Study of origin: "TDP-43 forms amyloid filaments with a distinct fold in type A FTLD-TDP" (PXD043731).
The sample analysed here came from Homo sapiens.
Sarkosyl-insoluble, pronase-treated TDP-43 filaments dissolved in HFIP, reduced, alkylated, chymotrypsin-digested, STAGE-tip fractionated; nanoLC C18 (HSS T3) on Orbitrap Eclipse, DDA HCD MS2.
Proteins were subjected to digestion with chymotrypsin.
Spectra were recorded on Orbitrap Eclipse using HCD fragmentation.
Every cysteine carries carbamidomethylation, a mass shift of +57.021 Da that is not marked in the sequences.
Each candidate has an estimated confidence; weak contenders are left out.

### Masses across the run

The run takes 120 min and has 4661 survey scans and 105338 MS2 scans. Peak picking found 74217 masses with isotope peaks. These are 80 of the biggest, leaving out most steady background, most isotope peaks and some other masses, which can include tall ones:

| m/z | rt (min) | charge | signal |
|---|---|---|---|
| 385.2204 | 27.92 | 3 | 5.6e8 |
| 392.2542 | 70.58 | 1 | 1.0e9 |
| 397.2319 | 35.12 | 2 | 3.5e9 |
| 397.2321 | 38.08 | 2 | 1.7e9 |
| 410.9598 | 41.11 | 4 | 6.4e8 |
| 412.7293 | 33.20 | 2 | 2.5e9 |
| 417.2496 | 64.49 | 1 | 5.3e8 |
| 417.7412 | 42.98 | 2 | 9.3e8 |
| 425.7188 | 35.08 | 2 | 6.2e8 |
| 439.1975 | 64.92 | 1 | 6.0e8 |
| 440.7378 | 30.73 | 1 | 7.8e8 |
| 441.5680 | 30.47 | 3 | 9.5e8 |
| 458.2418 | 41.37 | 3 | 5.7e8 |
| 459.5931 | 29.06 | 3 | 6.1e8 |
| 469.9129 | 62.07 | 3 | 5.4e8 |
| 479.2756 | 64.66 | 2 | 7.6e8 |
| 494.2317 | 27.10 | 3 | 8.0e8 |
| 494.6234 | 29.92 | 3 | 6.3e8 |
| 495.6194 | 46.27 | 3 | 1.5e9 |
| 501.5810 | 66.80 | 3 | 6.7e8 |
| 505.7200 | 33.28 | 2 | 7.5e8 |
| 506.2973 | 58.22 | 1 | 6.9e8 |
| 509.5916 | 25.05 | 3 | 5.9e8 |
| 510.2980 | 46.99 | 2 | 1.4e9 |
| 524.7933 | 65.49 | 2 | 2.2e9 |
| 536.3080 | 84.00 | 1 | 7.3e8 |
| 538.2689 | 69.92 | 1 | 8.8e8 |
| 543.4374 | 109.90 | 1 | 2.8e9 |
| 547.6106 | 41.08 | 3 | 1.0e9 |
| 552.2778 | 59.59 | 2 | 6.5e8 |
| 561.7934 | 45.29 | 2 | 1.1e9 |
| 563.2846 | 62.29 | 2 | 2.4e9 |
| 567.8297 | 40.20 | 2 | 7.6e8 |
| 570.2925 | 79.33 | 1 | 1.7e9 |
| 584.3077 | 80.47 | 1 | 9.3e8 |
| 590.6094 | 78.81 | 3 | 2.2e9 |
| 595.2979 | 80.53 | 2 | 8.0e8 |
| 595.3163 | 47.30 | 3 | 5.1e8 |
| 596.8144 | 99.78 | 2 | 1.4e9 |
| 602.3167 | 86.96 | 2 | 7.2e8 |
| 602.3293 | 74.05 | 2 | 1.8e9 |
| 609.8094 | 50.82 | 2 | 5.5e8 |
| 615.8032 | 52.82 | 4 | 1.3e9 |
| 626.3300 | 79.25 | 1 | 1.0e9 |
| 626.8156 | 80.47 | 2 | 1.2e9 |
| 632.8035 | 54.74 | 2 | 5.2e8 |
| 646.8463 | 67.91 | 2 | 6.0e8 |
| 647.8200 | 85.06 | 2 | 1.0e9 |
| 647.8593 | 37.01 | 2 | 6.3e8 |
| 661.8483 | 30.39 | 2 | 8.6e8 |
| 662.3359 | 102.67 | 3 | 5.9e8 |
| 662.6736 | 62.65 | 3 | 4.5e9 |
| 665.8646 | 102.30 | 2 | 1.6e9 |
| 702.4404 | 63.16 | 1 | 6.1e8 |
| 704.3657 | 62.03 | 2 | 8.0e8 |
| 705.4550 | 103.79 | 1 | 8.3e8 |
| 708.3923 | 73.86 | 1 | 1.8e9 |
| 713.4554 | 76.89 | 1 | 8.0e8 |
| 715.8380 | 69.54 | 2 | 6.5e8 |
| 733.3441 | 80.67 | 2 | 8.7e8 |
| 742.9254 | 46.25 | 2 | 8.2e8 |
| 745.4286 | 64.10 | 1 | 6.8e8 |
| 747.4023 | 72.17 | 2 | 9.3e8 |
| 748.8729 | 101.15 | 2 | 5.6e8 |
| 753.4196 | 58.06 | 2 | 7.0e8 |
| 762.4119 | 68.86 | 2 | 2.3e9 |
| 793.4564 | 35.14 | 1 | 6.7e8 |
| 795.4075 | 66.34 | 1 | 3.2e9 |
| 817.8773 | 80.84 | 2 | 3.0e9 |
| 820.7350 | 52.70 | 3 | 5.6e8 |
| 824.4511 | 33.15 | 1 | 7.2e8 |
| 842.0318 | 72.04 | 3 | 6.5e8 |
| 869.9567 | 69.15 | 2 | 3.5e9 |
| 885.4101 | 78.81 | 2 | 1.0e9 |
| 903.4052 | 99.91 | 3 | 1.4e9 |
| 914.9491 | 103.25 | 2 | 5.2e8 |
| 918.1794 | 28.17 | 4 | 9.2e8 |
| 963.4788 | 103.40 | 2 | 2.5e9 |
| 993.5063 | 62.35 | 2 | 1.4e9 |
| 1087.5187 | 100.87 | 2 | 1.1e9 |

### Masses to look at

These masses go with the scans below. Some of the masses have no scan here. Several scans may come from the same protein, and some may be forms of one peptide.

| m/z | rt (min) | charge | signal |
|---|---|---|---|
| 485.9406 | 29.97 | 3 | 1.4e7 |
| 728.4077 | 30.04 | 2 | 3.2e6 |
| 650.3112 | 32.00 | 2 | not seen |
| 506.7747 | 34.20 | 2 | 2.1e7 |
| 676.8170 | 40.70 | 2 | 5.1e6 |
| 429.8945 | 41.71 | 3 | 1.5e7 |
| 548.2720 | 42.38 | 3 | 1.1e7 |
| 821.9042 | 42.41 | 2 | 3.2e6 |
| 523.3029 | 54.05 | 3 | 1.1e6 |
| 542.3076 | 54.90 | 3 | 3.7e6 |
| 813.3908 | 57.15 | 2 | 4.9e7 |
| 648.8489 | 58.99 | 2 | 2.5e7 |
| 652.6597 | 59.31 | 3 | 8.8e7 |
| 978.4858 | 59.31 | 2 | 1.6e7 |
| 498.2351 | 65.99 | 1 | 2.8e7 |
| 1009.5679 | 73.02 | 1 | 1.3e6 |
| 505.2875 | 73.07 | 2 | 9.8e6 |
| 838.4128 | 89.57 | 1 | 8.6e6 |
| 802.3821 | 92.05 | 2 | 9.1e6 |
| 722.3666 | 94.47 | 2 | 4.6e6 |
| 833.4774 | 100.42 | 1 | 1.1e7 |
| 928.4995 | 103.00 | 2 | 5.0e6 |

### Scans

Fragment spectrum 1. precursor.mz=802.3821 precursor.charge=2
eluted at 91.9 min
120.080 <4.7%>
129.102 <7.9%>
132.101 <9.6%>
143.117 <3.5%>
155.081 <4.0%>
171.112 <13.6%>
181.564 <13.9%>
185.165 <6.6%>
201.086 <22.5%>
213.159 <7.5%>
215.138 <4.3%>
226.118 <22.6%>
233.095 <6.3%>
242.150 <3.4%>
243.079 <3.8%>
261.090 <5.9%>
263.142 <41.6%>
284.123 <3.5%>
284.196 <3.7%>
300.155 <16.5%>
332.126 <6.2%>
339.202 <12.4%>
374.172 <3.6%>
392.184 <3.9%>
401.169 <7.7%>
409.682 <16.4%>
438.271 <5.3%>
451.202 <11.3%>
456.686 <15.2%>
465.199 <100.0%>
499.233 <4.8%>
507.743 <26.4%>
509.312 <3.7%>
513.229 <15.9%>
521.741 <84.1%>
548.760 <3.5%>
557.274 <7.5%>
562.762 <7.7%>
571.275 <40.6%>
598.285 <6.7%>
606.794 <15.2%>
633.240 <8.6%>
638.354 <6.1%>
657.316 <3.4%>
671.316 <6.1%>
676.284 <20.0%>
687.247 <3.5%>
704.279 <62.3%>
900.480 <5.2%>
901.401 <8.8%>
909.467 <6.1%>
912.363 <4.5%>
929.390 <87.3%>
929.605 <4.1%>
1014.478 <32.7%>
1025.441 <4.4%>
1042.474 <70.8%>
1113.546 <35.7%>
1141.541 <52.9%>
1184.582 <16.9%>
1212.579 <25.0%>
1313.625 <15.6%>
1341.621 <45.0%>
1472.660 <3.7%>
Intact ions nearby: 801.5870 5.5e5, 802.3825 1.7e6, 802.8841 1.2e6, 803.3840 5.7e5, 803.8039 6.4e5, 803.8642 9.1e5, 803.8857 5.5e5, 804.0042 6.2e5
Labelled peaks: 132.101 y1 +L | 263.142 y2 +M | 392.184 y3 +E | 900.480 y8 | 633.240 b5 | 704.279 b6 +A | 401.169 b7²⁺ +P | 929.390 b8 +Q | 465.199 b8²⁺ | 1042.474 b9 +I | 521.741 b9²⁺ | 1141.541 b10 +V | 571.275 b10²⁺ | 1212.579 b11 +A | 606.794 b11²⁺ | 1341.621 b12 +E | 671.316 b12²⁺ | 1472.660 b13 +M | 374.172 y3-H2O | 687.247 b6-NH3 | 912.363 b8-NH3 | 456.686 b8-NH3²⁺ | 1025.441 b9-NH3 | 513.229 b9-NH3²⁺ | 562.762 b10-NH3²⁺ | 598.285 b11-NH3²⁺ | 676.284 a6 | 1014.478 a9 | 1113.546 a10 | 1184.582 a11 | 1313.625 a12 | 143.117 int(VA-CO) | 171.112 int(VA) | 185.165 int(IV-CO) | 201.086 int(AE) | 213.159 int(IV) | 226.118 int(PQ) | 233.095 int(EM-CO) | 242.150 int(QI) | 243.079 int(EM-H2O) | 261.090 int(EM) | 284.196 int(IVA) | 300.155 int(VAE) | 332.126 int(AEM) | 339.202 int(PQI) | 438.271 int(PQIV) | 509.312 int(PQIVA) | 638.354 int(PQIVAE)
Leading candidate: CDRSNAPQIVAEML
Conf.: 0.99
Alternatives: none found
Source protein: AP-2 complex subunit alpha-2 (AP2A2, O94973)

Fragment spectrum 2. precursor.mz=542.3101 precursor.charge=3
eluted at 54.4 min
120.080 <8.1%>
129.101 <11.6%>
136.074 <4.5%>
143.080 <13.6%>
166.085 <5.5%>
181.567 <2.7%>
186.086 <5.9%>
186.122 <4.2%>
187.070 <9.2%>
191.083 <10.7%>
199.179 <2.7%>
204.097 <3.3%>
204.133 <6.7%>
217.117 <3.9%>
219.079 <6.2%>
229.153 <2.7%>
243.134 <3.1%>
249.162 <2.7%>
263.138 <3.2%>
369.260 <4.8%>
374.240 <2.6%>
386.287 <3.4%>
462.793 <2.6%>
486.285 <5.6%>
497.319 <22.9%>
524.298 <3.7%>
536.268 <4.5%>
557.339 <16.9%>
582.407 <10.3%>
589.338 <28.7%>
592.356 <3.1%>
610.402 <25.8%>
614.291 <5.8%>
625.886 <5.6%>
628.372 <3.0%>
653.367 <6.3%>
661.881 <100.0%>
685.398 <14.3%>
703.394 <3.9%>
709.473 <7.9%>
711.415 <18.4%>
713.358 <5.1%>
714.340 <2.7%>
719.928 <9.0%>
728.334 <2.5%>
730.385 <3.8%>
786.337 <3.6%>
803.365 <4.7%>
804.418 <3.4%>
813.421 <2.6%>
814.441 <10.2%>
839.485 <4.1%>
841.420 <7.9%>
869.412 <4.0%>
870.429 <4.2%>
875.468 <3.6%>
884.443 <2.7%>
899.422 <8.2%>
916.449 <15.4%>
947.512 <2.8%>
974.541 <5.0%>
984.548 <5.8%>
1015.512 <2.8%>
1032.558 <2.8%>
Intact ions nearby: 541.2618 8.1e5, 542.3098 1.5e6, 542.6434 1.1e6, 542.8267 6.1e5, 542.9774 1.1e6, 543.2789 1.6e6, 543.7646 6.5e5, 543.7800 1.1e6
Labelled peaks: 204.097 y2 +QG | 803.365 y7 | 916.449 y8 +I | 1015.512 y9 +V | 369.260 b3 +RVI | 497.319 b4 +Q | 249.162 b4²⁺ | 610.402 b5 +I | 709.473 b6 +V | 661.881 b11²⁺ | 711.415 b12²⁺ +V | 186.086 y2-H2O | 187.070 y2-NH3 | 786.337 y7-NH3 | 899.422 y8-NH3 | 120.080 b2-NH3²⁺ | 653.367 b11-NH3²⁺ | 582.407 a5
Leading candidate: RVIQIVINRDDVQG
Conf.: 0.99
Alternatives: none found
Source protein: AP-2 complex subunit alpha-2 (AP2A2, O94973)

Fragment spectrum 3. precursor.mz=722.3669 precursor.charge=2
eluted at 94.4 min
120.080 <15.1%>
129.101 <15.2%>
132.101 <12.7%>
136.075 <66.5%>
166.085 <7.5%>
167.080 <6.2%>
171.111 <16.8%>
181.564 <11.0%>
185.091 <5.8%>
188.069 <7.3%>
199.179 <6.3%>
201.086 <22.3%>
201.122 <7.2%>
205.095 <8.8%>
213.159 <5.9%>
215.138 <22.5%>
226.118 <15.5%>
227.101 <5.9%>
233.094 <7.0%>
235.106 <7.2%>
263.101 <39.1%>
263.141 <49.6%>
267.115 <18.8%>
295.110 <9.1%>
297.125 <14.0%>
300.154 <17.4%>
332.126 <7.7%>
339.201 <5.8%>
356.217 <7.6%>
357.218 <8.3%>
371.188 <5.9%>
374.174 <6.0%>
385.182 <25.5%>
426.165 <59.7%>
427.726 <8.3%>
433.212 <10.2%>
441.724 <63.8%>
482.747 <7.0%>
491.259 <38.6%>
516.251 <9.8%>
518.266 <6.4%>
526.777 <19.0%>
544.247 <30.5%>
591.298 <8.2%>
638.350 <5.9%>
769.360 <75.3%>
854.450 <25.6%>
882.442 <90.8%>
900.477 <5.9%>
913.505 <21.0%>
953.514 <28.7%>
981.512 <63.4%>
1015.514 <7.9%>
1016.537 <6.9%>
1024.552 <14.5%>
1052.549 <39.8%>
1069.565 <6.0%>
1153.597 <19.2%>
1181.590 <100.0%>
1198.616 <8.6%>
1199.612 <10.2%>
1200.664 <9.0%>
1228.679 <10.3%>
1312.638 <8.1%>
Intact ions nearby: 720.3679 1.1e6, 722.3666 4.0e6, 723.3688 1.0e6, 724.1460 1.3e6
Relative to scan 1, the neutral mass is about 160.03 Da lighter. The peaks in common include that scan's y1, y2 and y8. Moved by the same mass, divided by the ion's charge: that scan's b6 to 544.247 (b5 here), b8 to 769.360 (b7 here), b8²⁺ to 385.182 (b7²⁺ here), b9 to 882.442 (b8 here), b9²⁺ to 441.724 (b8²⁺ here).
Labelled peaks: 132.101 y1 +L | 263.141 y2 +M | 900.477 y8 | 544.247 b5 | 769.360 b7 +PQ | 385.182 b7²⁺ | 882.442 b8 +I | 441.724 b8²⁺ | 981.512 b9 +V | 491.259 b9²⁺ | 1052.549 b10 +A | 526.777 b10²⁺ | 1181.590 b11 +E | 591.298 b11²⁺ | 1312.638 b12 +M | 374.174 y3-H2O | 953.514 y9-H2O | 433.212 b8-NH3²⁺ | 482.747 b9-NH3²⁺ | 518.266 b10-NH3²⁺ | 516.251 a5 | 854.450 a8 | 1024.552 a10 | 1153.597 a11 | 171.111 int(VA) | 201.086 int(AE) | 213.159 int(IV) | 226.118 int(PQ) | 300.154 int(VAE) | 332.126 int(AEM) | 339.201 int(PQI) | 638.350 int(PQIVAE)
Leading candidate: DRSNAPQIVAEML
Conf.: 0.99
Alternatives: none found
Source protein: AP-2 complex subunit alpha-2 (AP2A2, O94973)

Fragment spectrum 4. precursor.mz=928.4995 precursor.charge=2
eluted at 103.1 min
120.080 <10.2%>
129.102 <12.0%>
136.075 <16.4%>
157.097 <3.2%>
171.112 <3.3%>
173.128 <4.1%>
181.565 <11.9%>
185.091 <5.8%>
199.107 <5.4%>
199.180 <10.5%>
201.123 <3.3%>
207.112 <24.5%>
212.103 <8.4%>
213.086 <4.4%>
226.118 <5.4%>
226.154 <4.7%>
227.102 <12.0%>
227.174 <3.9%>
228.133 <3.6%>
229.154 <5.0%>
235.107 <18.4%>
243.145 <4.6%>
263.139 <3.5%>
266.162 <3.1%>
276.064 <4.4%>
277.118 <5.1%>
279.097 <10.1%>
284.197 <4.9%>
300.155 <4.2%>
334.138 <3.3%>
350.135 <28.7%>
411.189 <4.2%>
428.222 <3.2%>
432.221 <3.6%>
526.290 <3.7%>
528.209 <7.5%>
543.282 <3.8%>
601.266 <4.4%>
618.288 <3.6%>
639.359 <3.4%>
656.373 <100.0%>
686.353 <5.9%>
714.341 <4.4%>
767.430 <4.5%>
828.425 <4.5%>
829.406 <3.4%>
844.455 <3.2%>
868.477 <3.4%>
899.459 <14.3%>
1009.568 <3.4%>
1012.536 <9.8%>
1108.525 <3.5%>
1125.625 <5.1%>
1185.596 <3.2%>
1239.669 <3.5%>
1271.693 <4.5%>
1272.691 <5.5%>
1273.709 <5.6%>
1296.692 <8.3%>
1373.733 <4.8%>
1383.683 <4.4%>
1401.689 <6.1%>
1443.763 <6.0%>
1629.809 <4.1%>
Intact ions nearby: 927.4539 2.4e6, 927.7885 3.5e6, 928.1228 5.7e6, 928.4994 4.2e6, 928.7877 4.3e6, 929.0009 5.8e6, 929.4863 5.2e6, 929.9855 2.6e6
Labelled peaks: 229.154 y2 +PL | 656.373 y6 | 828.425 y8 +GD | 899.459 y9 +A | 1012.536 y10 +I | 1125.625 y11 +L | 1239.669 y12 +N | 1296.692 y13 +G | 1443.763 y14 +F | 1629.809 y16 +GE | 227.174 b2 +IL | 284.197 b3 +G | 844.455 b8 | 714.341 b7-NH3 | 199.180 a2 | 300.155 int(LGE) | 334.138 int(GEF) | 428.222 int(PRSS) | 432.221 int(FGNL) | 120.080 imm. F
Leading candidate: ILGEFGNLIAGDPRSSPL
Conf.: 0.99
Alternatives: none found
Source protein: AP-2 complex subunit alpha-2 (AP2A2, O94973)

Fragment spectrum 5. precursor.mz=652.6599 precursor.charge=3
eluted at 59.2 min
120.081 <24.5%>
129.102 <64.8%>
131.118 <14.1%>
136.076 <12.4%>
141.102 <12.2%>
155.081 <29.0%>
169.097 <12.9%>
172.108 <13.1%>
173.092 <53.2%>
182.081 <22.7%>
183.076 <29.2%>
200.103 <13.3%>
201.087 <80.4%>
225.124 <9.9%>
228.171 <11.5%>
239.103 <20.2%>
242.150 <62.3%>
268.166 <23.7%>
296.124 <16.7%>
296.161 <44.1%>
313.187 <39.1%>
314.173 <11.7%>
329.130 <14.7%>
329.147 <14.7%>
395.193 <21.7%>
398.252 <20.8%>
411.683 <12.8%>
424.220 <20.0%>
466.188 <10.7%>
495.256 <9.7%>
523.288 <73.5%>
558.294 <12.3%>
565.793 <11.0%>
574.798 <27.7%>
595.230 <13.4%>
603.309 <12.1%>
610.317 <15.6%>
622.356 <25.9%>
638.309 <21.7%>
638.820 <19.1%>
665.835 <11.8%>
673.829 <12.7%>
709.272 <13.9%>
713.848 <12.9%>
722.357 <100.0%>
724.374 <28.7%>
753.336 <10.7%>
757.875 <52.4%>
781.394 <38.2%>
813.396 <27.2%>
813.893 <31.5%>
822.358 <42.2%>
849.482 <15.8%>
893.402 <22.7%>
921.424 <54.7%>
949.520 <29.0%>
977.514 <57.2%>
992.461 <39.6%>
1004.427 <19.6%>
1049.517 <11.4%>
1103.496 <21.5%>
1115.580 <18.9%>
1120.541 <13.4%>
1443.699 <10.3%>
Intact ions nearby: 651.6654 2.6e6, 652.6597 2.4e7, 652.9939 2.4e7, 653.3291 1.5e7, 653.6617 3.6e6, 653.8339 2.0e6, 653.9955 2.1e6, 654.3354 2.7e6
Labelled peaks: 182.081 y1 +Y | 239.103 y2 +G | 296.124 y3 +G | 395.193 y4 +V | 523.288 y5 +K | 622.356 y6 +V | 849.482 y8 +NL | 1115.580 y10 +HE | 558.294 y10²⁺ | 638.309 y11²⁺ +C | 673.829 y12²⁺ +A | 1443.699 y13 +P | 722.357 y13²⁺ | 757.875 y14²⁺ +A | 201.087 b2 +EA | 314.173 b3 +L | 610.317 b6 +QAP | 781.394 b14²⁺ | 713.848 y13-NH3²⁺ | 813.396 y15-NH3²⁺ | 183.076 b2-H2O | 296.161 b3-H2O | 424.220 b4-H2O | 495.256 b5-H2O | 173.092 a2 | 141.102 int(AP-CO) | 169.097 int(AP) | 172.108 int(QA-CO) | 200.103 int(QA) | 228.171 int(VK) | 242.150 int(LQ) | 313.187 int(ALQ) | 329.130 int(PAC) | 466.188 int(PACH) | 595.230 int(PACHE) | 709.272 int(PACHEN) | 136.076 imm. Y | 813.893 y15-NH3²⁺ M+1
Leading candidate: EALQAPACHENLVKVGGY
Conf.: 0.99
Alternatives: none found
Source protein: AP-2 complex subunit alpha-2 (AP2A2, O94973)

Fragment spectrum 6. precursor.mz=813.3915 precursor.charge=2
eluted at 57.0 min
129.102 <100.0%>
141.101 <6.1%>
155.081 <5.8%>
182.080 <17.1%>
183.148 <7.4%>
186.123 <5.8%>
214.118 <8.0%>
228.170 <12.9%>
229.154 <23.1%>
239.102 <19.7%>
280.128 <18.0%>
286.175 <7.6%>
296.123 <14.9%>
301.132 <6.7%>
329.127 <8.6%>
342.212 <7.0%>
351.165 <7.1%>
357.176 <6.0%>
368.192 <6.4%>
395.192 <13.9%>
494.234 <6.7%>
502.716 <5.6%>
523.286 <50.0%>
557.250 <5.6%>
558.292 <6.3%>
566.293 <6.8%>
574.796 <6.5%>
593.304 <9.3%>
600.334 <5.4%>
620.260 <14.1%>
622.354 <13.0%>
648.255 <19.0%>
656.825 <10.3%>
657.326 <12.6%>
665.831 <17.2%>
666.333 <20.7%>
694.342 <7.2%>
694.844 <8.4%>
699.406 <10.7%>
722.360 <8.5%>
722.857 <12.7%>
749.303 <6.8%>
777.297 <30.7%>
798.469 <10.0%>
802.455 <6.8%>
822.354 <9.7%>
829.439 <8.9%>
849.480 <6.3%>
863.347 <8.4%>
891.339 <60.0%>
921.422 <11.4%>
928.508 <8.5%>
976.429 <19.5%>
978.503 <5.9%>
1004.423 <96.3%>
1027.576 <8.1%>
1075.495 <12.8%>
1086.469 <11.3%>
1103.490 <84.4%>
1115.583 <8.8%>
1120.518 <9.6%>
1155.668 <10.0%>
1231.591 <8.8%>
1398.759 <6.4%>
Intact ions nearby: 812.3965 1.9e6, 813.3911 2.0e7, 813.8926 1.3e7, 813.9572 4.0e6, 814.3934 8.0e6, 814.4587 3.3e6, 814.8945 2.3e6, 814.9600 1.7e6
Against scan 5, this peptide measures about 330.19 Da lighter. The peaks in common include scan 5's y3, y4, y5, y6, y8, y10, y10²⁺ and y13²⁺. Moved by the same mass: scan 5's b6 to 280.128 (b3 here).
Labelled peaks: 182.080 y1 +Y | 239.102 y2 +G | 296.123 y3 +G | 395.192 y4 +V | 523.286 y5 +K | 622.354 y6 +V | 849.480 y8 +NL | 1115.583 y10 +HE | 558.292 y10²⁺ | 722.360 y13²⁺ +PAC | 280.128 b3 +[-17.0265]-QAP | 351.165 b4 +A | 648.255 b6 +CH | 777.297 b7 +E | 891.339 b8 +N | 1004.423 b9 +L | 502.716 b9²⁺ | 1103.490 b10 +V | 1231.591 b11 +K | 665.831 b12²⁺ +V | 694.342 b13²⁺ +G | 722.857 b14²⁺ +G | 1086.469 b10-NH3 | 656.825 b12-H2O²⁺ | 155.081 a2 | 620.260 a6 | 749.303 a7 | 863.347 a8 | 976.429 a9 | 1075.495 a10 | 214.118 int(VGG) | 228.170 int(VK) | 329.127 int(PAC) | 342.212 int(KVGG) | 357.176 int(ENL) | 494.234 int(HENL) | 657.326 b12-H2O²⁺ M+1 | 666.333 b12²⁺ M+1 | 694.844 b13²⁺ M+1
Leading candidate: [-17.0265]-QAPACHENLVKVGGY
Conf.: 0.99
Alternatives: none found
Source protein: AP-2 complex subunit alpha-2 (AP2A2, O94973)

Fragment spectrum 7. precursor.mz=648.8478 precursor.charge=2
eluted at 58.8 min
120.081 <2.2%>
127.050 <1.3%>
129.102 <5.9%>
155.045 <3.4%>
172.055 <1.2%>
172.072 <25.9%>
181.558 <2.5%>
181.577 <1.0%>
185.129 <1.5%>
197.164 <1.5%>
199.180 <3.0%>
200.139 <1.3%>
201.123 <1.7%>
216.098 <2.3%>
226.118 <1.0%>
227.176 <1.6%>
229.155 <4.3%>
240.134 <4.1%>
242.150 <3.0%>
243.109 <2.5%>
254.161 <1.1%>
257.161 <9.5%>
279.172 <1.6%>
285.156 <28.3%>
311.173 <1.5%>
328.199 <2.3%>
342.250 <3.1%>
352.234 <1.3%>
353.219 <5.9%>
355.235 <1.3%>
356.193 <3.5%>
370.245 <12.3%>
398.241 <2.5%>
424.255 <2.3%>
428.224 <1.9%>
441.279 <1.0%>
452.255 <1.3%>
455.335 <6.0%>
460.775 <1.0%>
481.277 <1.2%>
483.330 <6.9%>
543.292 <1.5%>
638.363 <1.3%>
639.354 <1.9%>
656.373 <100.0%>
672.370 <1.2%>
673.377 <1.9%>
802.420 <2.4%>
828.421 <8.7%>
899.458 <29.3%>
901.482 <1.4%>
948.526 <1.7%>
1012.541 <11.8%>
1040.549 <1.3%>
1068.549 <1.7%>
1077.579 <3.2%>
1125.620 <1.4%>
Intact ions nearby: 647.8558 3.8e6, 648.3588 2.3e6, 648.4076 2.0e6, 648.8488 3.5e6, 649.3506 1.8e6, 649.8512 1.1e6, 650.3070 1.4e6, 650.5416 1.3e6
Against scan 4, the neutral mass is about 559.30 Da lighter. Recurring here: that scan's y2, y6, y8, y9, y10 and y11. Shifted by that mass: scan 4's b8 to 285.156 (b3 here).
Labelled peaks: 229.155 y2 +PL | 656.373 y6 | 828.421 y8 +GD | 899.458 y9 +A | 1012.541 y10 +I | 1125.620 y11 +L | 172.072 b2 +GN | 285.156 b3 +L | 398.241 b4 +I | 1068.549 b11 | 638.363 y6-H2O | 155.045 b2-NH3 | 452.255 b5-NH3 | 257.161 a3 | 370.245 a4 | 1040.549 a11 | 185.129 int(IA) | 199.180 int(LI-CO) | 227.176 int(LI) | 242.150 int(IAG) | 254.161 int(PR) | 355.235 int(LIAG) | 428.224 int(PRSS)
Leading candidate: GNLIAGDPRSSPL
Conf.: 0.99
Alternatives: none found
Source protein: AP-2 complex subunit alpha-2 (AP2A2, O94973)

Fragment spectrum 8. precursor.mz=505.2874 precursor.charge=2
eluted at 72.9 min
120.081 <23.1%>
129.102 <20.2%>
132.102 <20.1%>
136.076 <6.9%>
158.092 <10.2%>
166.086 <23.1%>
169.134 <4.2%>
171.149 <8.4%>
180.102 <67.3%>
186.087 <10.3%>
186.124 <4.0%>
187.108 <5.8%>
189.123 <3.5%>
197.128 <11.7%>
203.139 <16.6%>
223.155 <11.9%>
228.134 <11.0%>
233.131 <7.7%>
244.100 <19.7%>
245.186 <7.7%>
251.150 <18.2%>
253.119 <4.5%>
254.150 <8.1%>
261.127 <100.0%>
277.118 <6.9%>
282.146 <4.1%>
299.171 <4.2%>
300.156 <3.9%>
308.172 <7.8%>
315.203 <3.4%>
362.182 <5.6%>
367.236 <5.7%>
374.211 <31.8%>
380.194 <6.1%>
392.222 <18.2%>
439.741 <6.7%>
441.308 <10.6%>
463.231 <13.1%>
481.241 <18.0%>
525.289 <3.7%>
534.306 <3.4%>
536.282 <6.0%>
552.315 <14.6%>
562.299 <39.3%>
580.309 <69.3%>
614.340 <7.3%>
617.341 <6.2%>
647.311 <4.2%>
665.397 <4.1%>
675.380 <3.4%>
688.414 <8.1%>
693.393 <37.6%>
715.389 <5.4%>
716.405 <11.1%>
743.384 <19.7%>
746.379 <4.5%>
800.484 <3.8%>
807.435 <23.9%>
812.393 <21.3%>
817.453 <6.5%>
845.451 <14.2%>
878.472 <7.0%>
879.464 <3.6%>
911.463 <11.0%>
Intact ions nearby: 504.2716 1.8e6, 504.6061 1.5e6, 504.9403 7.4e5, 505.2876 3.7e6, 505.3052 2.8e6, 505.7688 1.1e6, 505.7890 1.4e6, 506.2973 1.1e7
Labelled peaks: 132.102 y1 +L | 203.139 y2 +A | 251.150 b2 +HI | 380.194 b3 +E | 481.241 b4 +T | 580.309 b5 +V | 693.393 b6 +I | 807.435 b7 +N | 878.472 b8 +A | 439.741 b8²⁺ | 299.171 y3-H2O | 300.156 y3-NH3 | 362.182 b3-H2O | 463.231 b4-H2O | 562.299 b5-H2O | 675.380 b6-H2O | 223.155 a2 | 552.315 a5 | 665.397 a6
Leading candidate: HIETVINAL
Conf.: 0.99
Alternatives: none found
Source protein: AP-2 complex subunit alpha-2 (AP2A2, O94973)

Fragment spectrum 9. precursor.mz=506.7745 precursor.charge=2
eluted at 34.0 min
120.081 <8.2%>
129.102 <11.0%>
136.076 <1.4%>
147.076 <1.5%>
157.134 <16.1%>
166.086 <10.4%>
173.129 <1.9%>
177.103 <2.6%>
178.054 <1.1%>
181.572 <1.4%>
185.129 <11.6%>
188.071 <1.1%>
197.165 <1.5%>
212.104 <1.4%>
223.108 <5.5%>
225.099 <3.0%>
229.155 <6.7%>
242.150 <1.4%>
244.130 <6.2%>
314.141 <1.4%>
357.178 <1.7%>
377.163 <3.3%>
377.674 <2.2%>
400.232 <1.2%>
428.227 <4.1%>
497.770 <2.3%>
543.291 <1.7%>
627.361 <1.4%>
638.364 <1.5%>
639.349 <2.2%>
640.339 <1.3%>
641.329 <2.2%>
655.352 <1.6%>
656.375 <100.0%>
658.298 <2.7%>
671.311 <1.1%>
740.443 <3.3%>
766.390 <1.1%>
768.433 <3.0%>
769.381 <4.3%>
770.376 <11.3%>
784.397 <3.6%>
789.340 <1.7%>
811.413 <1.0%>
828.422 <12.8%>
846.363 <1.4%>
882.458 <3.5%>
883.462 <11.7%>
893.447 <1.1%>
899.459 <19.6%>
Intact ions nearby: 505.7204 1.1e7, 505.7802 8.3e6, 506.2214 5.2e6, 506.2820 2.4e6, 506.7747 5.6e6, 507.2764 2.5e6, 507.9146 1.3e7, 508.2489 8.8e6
Relative to scan 7, this peptide measures about 284.15 Da lighter. The peaks in common include that scan's y2, y6, y8 and y9. Shifted by that mass: that scan's b11 to 784.397 (b8 here).
Labelled peaks: 229.155 y2 +PL | 656.375 y6 | 828.422 y8 +GD | 899.459 y9 +A | 185.129 b2 +IA | 242.150 b3 +G | 357.178 b4 +D | 784.397 b8 | 638.364 y6-H2O | 639.349 y6-NH3 | 766.390 b8-H2O | 157.134 a2 | 497.770 parent-H2O²⁺ | 428.227 int(PRSS)
Leading candidate: IAGDPRSSPL
Conf.: 0.99
Alternatives: none found
Source protein: AP-2 complex subunit alpha-2 (AP2A2, O94973)

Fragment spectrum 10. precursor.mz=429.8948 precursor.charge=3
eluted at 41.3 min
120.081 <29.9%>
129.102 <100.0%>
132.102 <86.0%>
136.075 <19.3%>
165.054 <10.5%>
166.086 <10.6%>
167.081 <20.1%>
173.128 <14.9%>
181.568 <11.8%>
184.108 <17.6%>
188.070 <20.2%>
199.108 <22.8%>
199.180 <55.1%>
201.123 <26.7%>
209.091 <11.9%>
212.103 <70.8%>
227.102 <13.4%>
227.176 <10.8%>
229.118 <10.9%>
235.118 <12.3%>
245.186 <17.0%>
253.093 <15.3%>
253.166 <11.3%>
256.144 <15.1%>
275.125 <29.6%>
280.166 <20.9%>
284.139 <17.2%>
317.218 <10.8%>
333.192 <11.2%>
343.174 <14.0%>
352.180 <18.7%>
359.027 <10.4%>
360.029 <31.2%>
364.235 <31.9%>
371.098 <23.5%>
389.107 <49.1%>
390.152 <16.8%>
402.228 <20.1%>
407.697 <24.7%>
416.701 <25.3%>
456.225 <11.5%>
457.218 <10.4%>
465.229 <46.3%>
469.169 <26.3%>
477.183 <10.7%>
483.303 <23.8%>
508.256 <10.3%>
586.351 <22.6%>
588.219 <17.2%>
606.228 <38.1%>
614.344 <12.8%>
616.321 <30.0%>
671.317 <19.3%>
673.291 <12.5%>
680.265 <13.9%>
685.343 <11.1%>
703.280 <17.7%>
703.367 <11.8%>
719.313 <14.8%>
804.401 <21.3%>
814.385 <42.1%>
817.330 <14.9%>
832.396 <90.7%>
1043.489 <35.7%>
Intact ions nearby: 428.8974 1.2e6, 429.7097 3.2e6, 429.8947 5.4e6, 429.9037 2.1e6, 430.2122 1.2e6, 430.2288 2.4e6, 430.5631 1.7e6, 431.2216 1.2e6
Labelled peaks: 132.102 y1 +L | 245.186 y2 +L | 227.176 b2 +II | 364.235 b3 +H | 616.321 b5 +HD | 352.180 b6²⁺ +S | 832.396 b7 +E | 416.701 b7²⁺ | 465.229 b8²⁺ +P | 1043.489 b9 +N | 685.343 b6-H2O | 343.174 b6-H2O²⁺ | 814.385 b7-H2O | 407.697 b7-H2O²⁺ | 456.225 b8-H2O²⁺ | 199.180 a2 | 804.401 a7 | 390.152 int(HHD) | 469.169 int(HDSE) | 477.183 int(HHDS)
Leading candidate: IIHHDSEPNLL
Conf.: 0.99
Alternatives: none found
Source protein: AP-2 complex subunit alpha-2 (AP2A2, O94973)

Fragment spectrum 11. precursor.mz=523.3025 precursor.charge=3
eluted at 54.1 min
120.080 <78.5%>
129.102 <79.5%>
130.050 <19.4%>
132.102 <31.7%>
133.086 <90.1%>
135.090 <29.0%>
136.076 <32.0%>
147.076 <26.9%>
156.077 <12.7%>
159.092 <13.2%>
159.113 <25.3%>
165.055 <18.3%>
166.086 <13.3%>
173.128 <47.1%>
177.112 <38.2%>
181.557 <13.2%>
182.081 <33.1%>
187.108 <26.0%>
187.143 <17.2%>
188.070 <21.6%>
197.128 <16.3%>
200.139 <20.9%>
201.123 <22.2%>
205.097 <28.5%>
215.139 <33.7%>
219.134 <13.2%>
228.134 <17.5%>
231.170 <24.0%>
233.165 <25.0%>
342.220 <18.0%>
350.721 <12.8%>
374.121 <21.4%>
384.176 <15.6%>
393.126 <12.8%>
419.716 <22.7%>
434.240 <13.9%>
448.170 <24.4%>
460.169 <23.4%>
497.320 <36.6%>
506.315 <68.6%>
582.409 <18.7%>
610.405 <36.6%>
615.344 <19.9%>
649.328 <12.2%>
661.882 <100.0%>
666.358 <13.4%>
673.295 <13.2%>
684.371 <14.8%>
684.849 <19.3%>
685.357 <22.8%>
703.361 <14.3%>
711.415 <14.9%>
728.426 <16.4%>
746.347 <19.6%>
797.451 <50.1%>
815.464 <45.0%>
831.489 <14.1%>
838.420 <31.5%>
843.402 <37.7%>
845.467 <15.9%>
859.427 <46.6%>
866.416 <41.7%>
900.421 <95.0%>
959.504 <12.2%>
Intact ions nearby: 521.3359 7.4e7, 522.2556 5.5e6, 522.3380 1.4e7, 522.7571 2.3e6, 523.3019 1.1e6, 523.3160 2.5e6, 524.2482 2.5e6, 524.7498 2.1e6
Compared with scan 2, the neutral mass is about 57.02 Da lighter. Recurring here: scan 2's b4, b5, b11²⁺ and b12²⁺. Shifted by that mass: scan 2's y2 to 147.076 (y1 here), y7 to 746.347 (y6 here), y8 to 859.427 (y7 here).
Labelled peaks: 147.076 y1 +Q | 746.347 y6 | 859.427 y7 +I | 497.320 b4 | 610.405 b5 +I | 661.882 b11²⁺ | 711.415 b12²⁺ +V | 130.050 y1-NH3 | 228.134 y2-H2O | 120.080 b2-NH3²⁺ | 582.409 a5
Leading candidate: RVIQIVINRDDVQ
Conf.: 0.99
Alternatives: none found
Source protein: AP-2 complex subunit alpha-2 (AP2A2, O94973)

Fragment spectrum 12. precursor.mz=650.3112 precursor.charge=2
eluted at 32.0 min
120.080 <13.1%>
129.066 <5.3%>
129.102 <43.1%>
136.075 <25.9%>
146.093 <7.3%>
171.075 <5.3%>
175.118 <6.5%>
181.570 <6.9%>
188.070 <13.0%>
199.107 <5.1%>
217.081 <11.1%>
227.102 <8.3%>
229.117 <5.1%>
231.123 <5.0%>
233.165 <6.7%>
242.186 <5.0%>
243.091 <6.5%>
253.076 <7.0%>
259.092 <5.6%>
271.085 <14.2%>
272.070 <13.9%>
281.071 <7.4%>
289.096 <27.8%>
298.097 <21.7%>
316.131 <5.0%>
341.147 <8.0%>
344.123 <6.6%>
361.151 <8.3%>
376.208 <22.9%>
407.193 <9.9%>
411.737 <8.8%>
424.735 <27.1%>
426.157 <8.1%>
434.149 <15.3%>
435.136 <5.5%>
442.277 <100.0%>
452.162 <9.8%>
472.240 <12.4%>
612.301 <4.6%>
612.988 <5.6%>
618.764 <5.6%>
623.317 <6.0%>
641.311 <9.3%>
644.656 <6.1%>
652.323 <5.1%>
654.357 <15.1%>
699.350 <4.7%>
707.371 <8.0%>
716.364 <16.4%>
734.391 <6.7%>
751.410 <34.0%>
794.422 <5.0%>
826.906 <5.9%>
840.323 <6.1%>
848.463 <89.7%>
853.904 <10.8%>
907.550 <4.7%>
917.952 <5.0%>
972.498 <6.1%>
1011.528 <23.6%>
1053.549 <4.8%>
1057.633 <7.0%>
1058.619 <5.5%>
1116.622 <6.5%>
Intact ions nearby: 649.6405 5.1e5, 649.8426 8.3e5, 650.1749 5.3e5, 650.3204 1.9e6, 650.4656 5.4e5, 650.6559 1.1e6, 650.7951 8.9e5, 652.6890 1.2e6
Labelled peaks: 175.118 y1 +R | 442.277 y4 +PAV | 654.357 y6 +PD | 751.410 y7 +P | 376.208 y7²⁺ | 848.463 y8 +P | 424.735 y8²⁺ | 1011.528 y9 +Y | 289.096 b2 +QC | 452.162 b3 +Y | 271.085 b2-H2O | 272.070 b2-NH3 | 434.149 b3-H2O | 435.136 b3-NH3 | 641.311 parent-H2O²⁺ | 407.193 int(PPPD) | 136.075 imm. Y
Leading candidate: QCYPPPDPAVR
Conf.: 0.99
Alternatives: none found
Source protein: AP-2 complex subunit alpha-2 (AP2A2, O94973)

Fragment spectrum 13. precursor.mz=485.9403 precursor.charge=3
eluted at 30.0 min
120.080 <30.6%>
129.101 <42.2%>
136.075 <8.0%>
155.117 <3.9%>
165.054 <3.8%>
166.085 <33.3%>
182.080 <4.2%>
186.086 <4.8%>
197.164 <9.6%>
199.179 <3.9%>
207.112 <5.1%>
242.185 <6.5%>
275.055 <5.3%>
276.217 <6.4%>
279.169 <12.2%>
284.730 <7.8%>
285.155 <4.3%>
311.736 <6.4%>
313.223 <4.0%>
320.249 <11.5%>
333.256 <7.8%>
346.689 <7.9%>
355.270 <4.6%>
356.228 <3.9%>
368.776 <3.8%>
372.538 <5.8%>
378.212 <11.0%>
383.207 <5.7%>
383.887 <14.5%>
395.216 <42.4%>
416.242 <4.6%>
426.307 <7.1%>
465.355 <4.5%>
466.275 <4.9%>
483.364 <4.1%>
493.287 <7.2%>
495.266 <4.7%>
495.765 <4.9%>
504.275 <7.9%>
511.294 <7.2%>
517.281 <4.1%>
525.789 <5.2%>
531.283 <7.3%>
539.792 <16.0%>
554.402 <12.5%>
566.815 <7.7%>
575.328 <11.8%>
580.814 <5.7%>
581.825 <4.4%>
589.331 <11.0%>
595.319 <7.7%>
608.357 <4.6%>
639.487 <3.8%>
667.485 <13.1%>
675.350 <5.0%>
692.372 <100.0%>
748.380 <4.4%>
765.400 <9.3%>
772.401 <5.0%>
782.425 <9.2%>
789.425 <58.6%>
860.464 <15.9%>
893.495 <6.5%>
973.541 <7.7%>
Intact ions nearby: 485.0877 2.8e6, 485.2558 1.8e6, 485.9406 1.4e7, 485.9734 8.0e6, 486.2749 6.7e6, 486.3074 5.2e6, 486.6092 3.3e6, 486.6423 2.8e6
Labelled peaks: 166.085 y1 +F | 279.169 y2 +L | 356.228 b3 +KVQ | 493.287 b4 +H | 765.400 b7 +SNA | 383.207 b7²⁺ | 893.495 b8 +K | 504.275 b9²⁺ +N | 539.792 b10²⁺ +A | 589.331 b11²⁺ +V | 748.380 b7-NH3 | 495.266 b9-H2O²⁺ | 495.765 b9-NH3²⁺ | 531.283 b10-NH3²⁺ | 580.814 b11-NH3²⁺ | 285.155 int(NAV) | 120.080 imm. F
Leading candidate: KVQHSNAKNAVLF
Conf.: 0.99
Alternatives: none found
Source protein: AP-2 complex subunit alpha-2 (AP2A2, O94973)

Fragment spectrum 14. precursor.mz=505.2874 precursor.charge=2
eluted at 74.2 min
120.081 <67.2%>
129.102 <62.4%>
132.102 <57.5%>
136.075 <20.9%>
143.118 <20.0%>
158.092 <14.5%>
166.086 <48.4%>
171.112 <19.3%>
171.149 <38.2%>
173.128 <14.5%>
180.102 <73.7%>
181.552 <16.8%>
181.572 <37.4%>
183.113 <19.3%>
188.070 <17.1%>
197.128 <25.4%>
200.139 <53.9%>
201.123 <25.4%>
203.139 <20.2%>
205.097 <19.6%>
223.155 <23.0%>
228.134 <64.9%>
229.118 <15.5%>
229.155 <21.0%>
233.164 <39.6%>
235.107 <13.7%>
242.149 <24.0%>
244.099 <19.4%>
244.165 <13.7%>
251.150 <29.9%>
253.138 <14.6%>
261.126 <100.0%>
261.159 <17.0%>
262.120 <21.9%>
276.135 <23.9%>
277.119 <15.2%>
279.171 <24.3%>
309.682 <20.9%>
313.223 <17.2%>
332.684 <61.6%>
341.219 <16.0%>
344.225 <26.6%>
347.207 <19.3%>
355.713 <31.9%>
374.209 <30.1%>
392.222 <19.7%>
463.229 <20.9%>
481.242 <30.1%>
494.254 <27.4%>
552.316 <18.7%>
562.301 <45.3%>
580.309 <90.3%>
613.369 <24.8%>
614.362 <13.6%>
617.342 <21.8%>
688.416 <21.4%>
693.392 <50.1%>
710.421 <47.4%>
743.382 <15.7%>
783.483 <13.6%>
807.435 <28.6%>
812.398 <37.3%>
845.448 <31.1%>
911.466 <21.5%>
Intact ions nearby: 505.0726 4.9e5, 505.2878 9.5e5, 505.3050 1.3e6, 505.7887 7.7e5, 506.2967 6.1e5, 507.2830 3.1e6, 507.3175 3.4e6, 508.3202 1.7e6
Same precursor as scan 8. Recurring here: scan 8's b2, b4, b5, b6, b7, y1 and y2.
Labelled peaks: 132.102 y1 +L | 203.139 y2 +A | 251.150 b2 +HI | 481.242 b4 +ET | 580.309 b5 +V | 693.392 b6 +I | 807.435 b7 +N | 463.229 b4-H2O | 562.301 b5-H2O | 223.155 a2 | 552.316 a5
Leading candidate: HIETVINAL
Conf.: 0.99
Alternatives: none found
Source protein: AP-2 complex subunit alpha-2 (AP2A2, O94973)

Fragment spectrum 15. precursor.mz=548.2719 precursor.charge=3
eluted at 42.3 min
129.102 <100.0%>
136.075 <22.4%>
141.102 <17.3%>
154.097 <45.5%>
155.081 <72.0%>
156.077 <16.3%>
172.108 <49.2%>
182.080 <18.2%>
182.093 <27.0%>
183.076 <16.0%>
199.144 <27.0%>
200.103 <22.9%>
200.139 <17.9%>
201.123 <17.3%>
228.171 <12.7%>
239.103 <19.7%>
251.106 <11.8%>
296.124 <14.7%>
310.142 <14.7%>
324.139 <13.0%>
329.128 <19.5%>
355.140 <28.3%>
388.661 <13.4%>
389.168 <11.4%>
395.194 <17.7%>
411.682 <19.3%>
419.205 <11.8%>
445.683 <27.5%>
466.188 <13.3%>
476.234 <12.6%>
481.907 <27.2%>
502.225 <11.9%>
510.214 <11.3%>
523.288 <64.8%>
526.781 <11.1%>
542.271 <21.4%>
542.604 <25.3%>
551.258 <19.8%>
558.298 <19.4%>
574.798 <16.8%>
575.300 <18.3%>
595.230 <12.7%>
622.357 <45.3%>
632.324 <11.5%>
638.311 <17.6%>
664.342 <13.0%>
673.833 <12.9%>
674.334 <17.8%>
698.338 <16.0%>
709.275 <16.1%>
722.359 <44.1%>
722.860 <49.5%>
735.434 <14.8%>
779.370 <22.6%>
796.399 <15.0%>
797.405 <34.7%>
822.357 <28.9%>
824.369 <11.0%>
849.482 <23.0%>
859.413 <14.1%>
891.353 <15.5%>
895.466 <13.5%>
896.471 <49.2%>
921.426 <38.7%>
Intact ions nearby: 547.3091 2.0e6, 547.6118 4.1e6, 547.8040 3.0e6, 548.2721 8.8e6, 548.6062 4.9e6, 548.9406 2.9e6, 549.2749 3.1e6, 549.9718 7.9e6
Relative to scan 6, the neutral mass is about 17.03 Da heavier. Recurring here: scan 6's y2, y3, y4, y5, y6, y8, y10²⁺ and y13²⁺.
Labelled peaks: 182.080 y1 +Y | 239.103 y2 +G | 296.124 y3 +G | 395.194 y4 +V | 523.288 y5 +K | 622.357 y6 +V | 735.434 y7 +L | 849.482 y8 +N | 558.298 y10²⁺ +HE | 638.311 y11²⁺ +C | 673.833 y12²⁺ +A | 722.359 y13²⁺ +P | 481.907 y13³⁺ | 200.103 b2 +QA | 182.093 b2-H2O | 183.076 b2-NH3 | 510.214 b5-H2O | 324.139 b6-H2O²⁺ | 388.661 b7-H2O²⁺ | 891.353 b8-NH3 | 445.683 b8-H2O²⁺ | 502.225 b9-H2O²⁺ | 722.860 b14-NH3²⁺ | 172.108 a2 | 542.271 parent-H2O³⁺ | 542.604 parent-NH3³⁺ | 228.171 int(VK) | 329.128 int(PAC) | 466.188 int(PACH) | 595.230 int(PACHE) | 709.275 int(PACHEN) | 136.075 imm. Y | 674.334 y12²⁺ M+1
Leading candidate: QAPACHENLVKVGGY
Conf.: 0.99
Alternatives: none found
Source protein: AP-2 complex subunit alpha-2 (AP2A2, O94973)

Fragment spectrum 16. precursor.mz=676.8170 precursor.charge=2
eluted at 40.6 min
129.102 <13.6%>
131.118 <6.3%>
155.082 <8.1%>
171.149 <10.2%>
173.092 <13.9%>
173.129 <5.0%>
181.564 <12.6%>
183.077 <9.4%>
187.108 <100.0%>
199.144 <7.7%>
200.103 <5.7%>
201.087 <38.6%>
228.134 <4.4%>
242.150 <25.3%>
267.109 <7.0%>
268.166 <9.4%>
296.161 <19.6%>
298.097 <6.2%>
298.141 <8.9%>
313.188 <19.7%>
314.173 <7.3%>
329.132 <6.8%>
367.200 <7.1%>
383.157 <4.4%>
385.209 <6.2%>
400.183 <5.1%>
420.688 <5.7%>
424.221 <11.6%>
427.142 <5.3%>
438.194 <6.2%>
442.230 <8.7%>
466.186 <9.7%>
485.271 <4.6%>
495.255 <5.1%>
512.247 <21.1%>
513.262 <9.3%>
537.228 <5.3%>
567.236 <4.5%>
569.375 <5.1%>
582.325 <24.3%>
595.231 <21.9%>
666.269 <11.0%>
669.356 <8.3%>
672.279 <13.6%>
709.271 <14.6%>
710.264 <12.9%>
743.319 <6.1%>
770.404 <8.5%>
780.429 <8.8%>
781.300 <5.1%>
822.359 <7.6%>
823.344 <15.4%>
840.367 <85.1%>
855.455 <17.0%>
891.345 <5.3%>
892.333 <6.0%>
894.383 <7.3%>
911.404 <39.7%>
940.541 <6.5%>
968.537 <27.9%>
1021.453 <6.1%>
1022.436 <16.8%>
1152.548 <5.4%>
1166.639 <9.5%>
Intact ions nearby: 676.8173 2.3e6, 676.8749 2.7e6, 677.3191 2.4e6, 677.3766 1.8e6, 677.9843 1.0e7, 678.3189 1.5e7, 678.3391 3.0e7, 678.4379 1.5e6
Relative to scan 5, this peptide measures about 603.34 Da lighter. The peaks in common include scan 5's b2 and b3. Shifted by that mass, divided by the ion's charge: that scan's y10 to 512.247 (y4 here), y13 to 840.367 (y7 here), y13²⁺ to 420.688 (y7²⁺ here).
Labelled peaks: 512.247 y4 | 672.279 y5 +C | 743.319 y6 +A | 840.367 y7 +P | 420.688 y7²⁺ | 911.404 y8 +A | 1152.548 y10 +LQ | 201.087 b2 +EA | 314.173 b3 +L | 442.230 b4 +Q | 228.134 y2-H2O | 822.359 y7-H2O | 823.344 y7-NH3 | 894.383 y8-NH3 | 1021.453 y9-H2O | 1022.436 y9-NH3 | 183.077 b2-H2O | 296.161 b3-H2O | 424.221 b4-H2O | 495.255 b5-H2O | 173.092 a2 | 200.103 int(QA) | 242.150 int(LQ) | 267.109 int(HE) | 298.097 int(CH) | 313.188 int(ALQ) | 427.142 int(CHE) | 466.186 int(PACH) | 595.231 int(PACHE) | 709.271 int(PACHEN)
Leading candidate: EALQAPACHENL
Conf.: 0.99
Alternatives: none found
Source protein: AP-2 complex subunit alpha-2 (AP2A2, O94973)

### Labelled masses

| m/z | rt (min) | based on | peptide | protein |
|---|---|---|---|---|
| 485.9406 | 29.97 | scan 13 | KVQHSNAKNAVLF | AP2A2 |
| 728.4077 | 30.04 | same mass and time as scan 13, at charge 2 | KVQHSNAKNAVLF | AP2A2 |
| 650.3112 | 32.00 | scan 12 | QCYPPPDPAVR | AP2A2 |
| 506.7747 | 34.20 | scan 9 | IAGDPRSSPL | AP2A2 |
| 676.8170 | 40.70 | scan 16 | EALQAPACHENL | AP2A2 |
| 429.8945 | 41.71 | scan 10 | IIHHDSEPNLL | AP2A2 |
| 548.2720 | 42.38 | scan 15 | QAPACHENLVKVGGY | AP2A2 |
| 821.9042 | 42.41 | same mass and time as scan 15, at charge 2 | QAPACHENLVKVGGY | AP2A2 |
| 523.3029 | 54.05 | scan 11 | RVIQIVINRDDVQ | AP2A2 |
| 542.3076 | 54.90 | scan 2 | RVIQIVINRDDVQG | AP2A2 |
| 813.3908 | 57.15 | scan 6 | [-17.0265]-QAPACHENLVKVGGY | AP2A2 |
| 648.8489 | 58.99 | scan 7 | GNLIAGDPRSSPL | AP2A2 |
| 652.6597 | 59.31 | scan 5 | EALQAPACHENLVKVGGY | AP2A2 |
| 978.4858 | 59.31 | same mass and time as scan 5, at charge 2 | EALQAPACHENLVKVGGY | AP2A2 |
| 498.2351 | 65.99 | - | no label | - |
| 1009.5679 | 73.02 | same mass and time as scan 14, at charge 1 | HIETVINAL | AP2A2 |
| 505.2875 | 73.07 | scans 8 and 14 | HIETVINAL | AP2A2 |
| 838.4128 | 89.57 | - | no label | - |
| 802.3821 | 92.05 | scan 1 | CDRSNAPQIVAEML | AP2A2 |
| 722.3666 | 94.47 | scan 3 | DRSNAPQIVAEML | AP2A2 |
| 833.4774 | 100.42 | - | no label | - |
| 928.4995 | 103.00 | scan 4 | ILGEFGNLIAGDPRSSPL | AP2A2 |

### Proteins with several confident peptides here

- Scans 1, 2, 3, 4, 5, 6, 7, 8, 9, 10, 11, 12, 13, 14, 15 and 16: 14 peptides of AP-2 complex subunit alpha-2 (AP2A2, O94973). These scans cover residues 266-276, 298-310, 316-326, 368-376, 396-409, 463-476 and 484-519 of its 939 residues.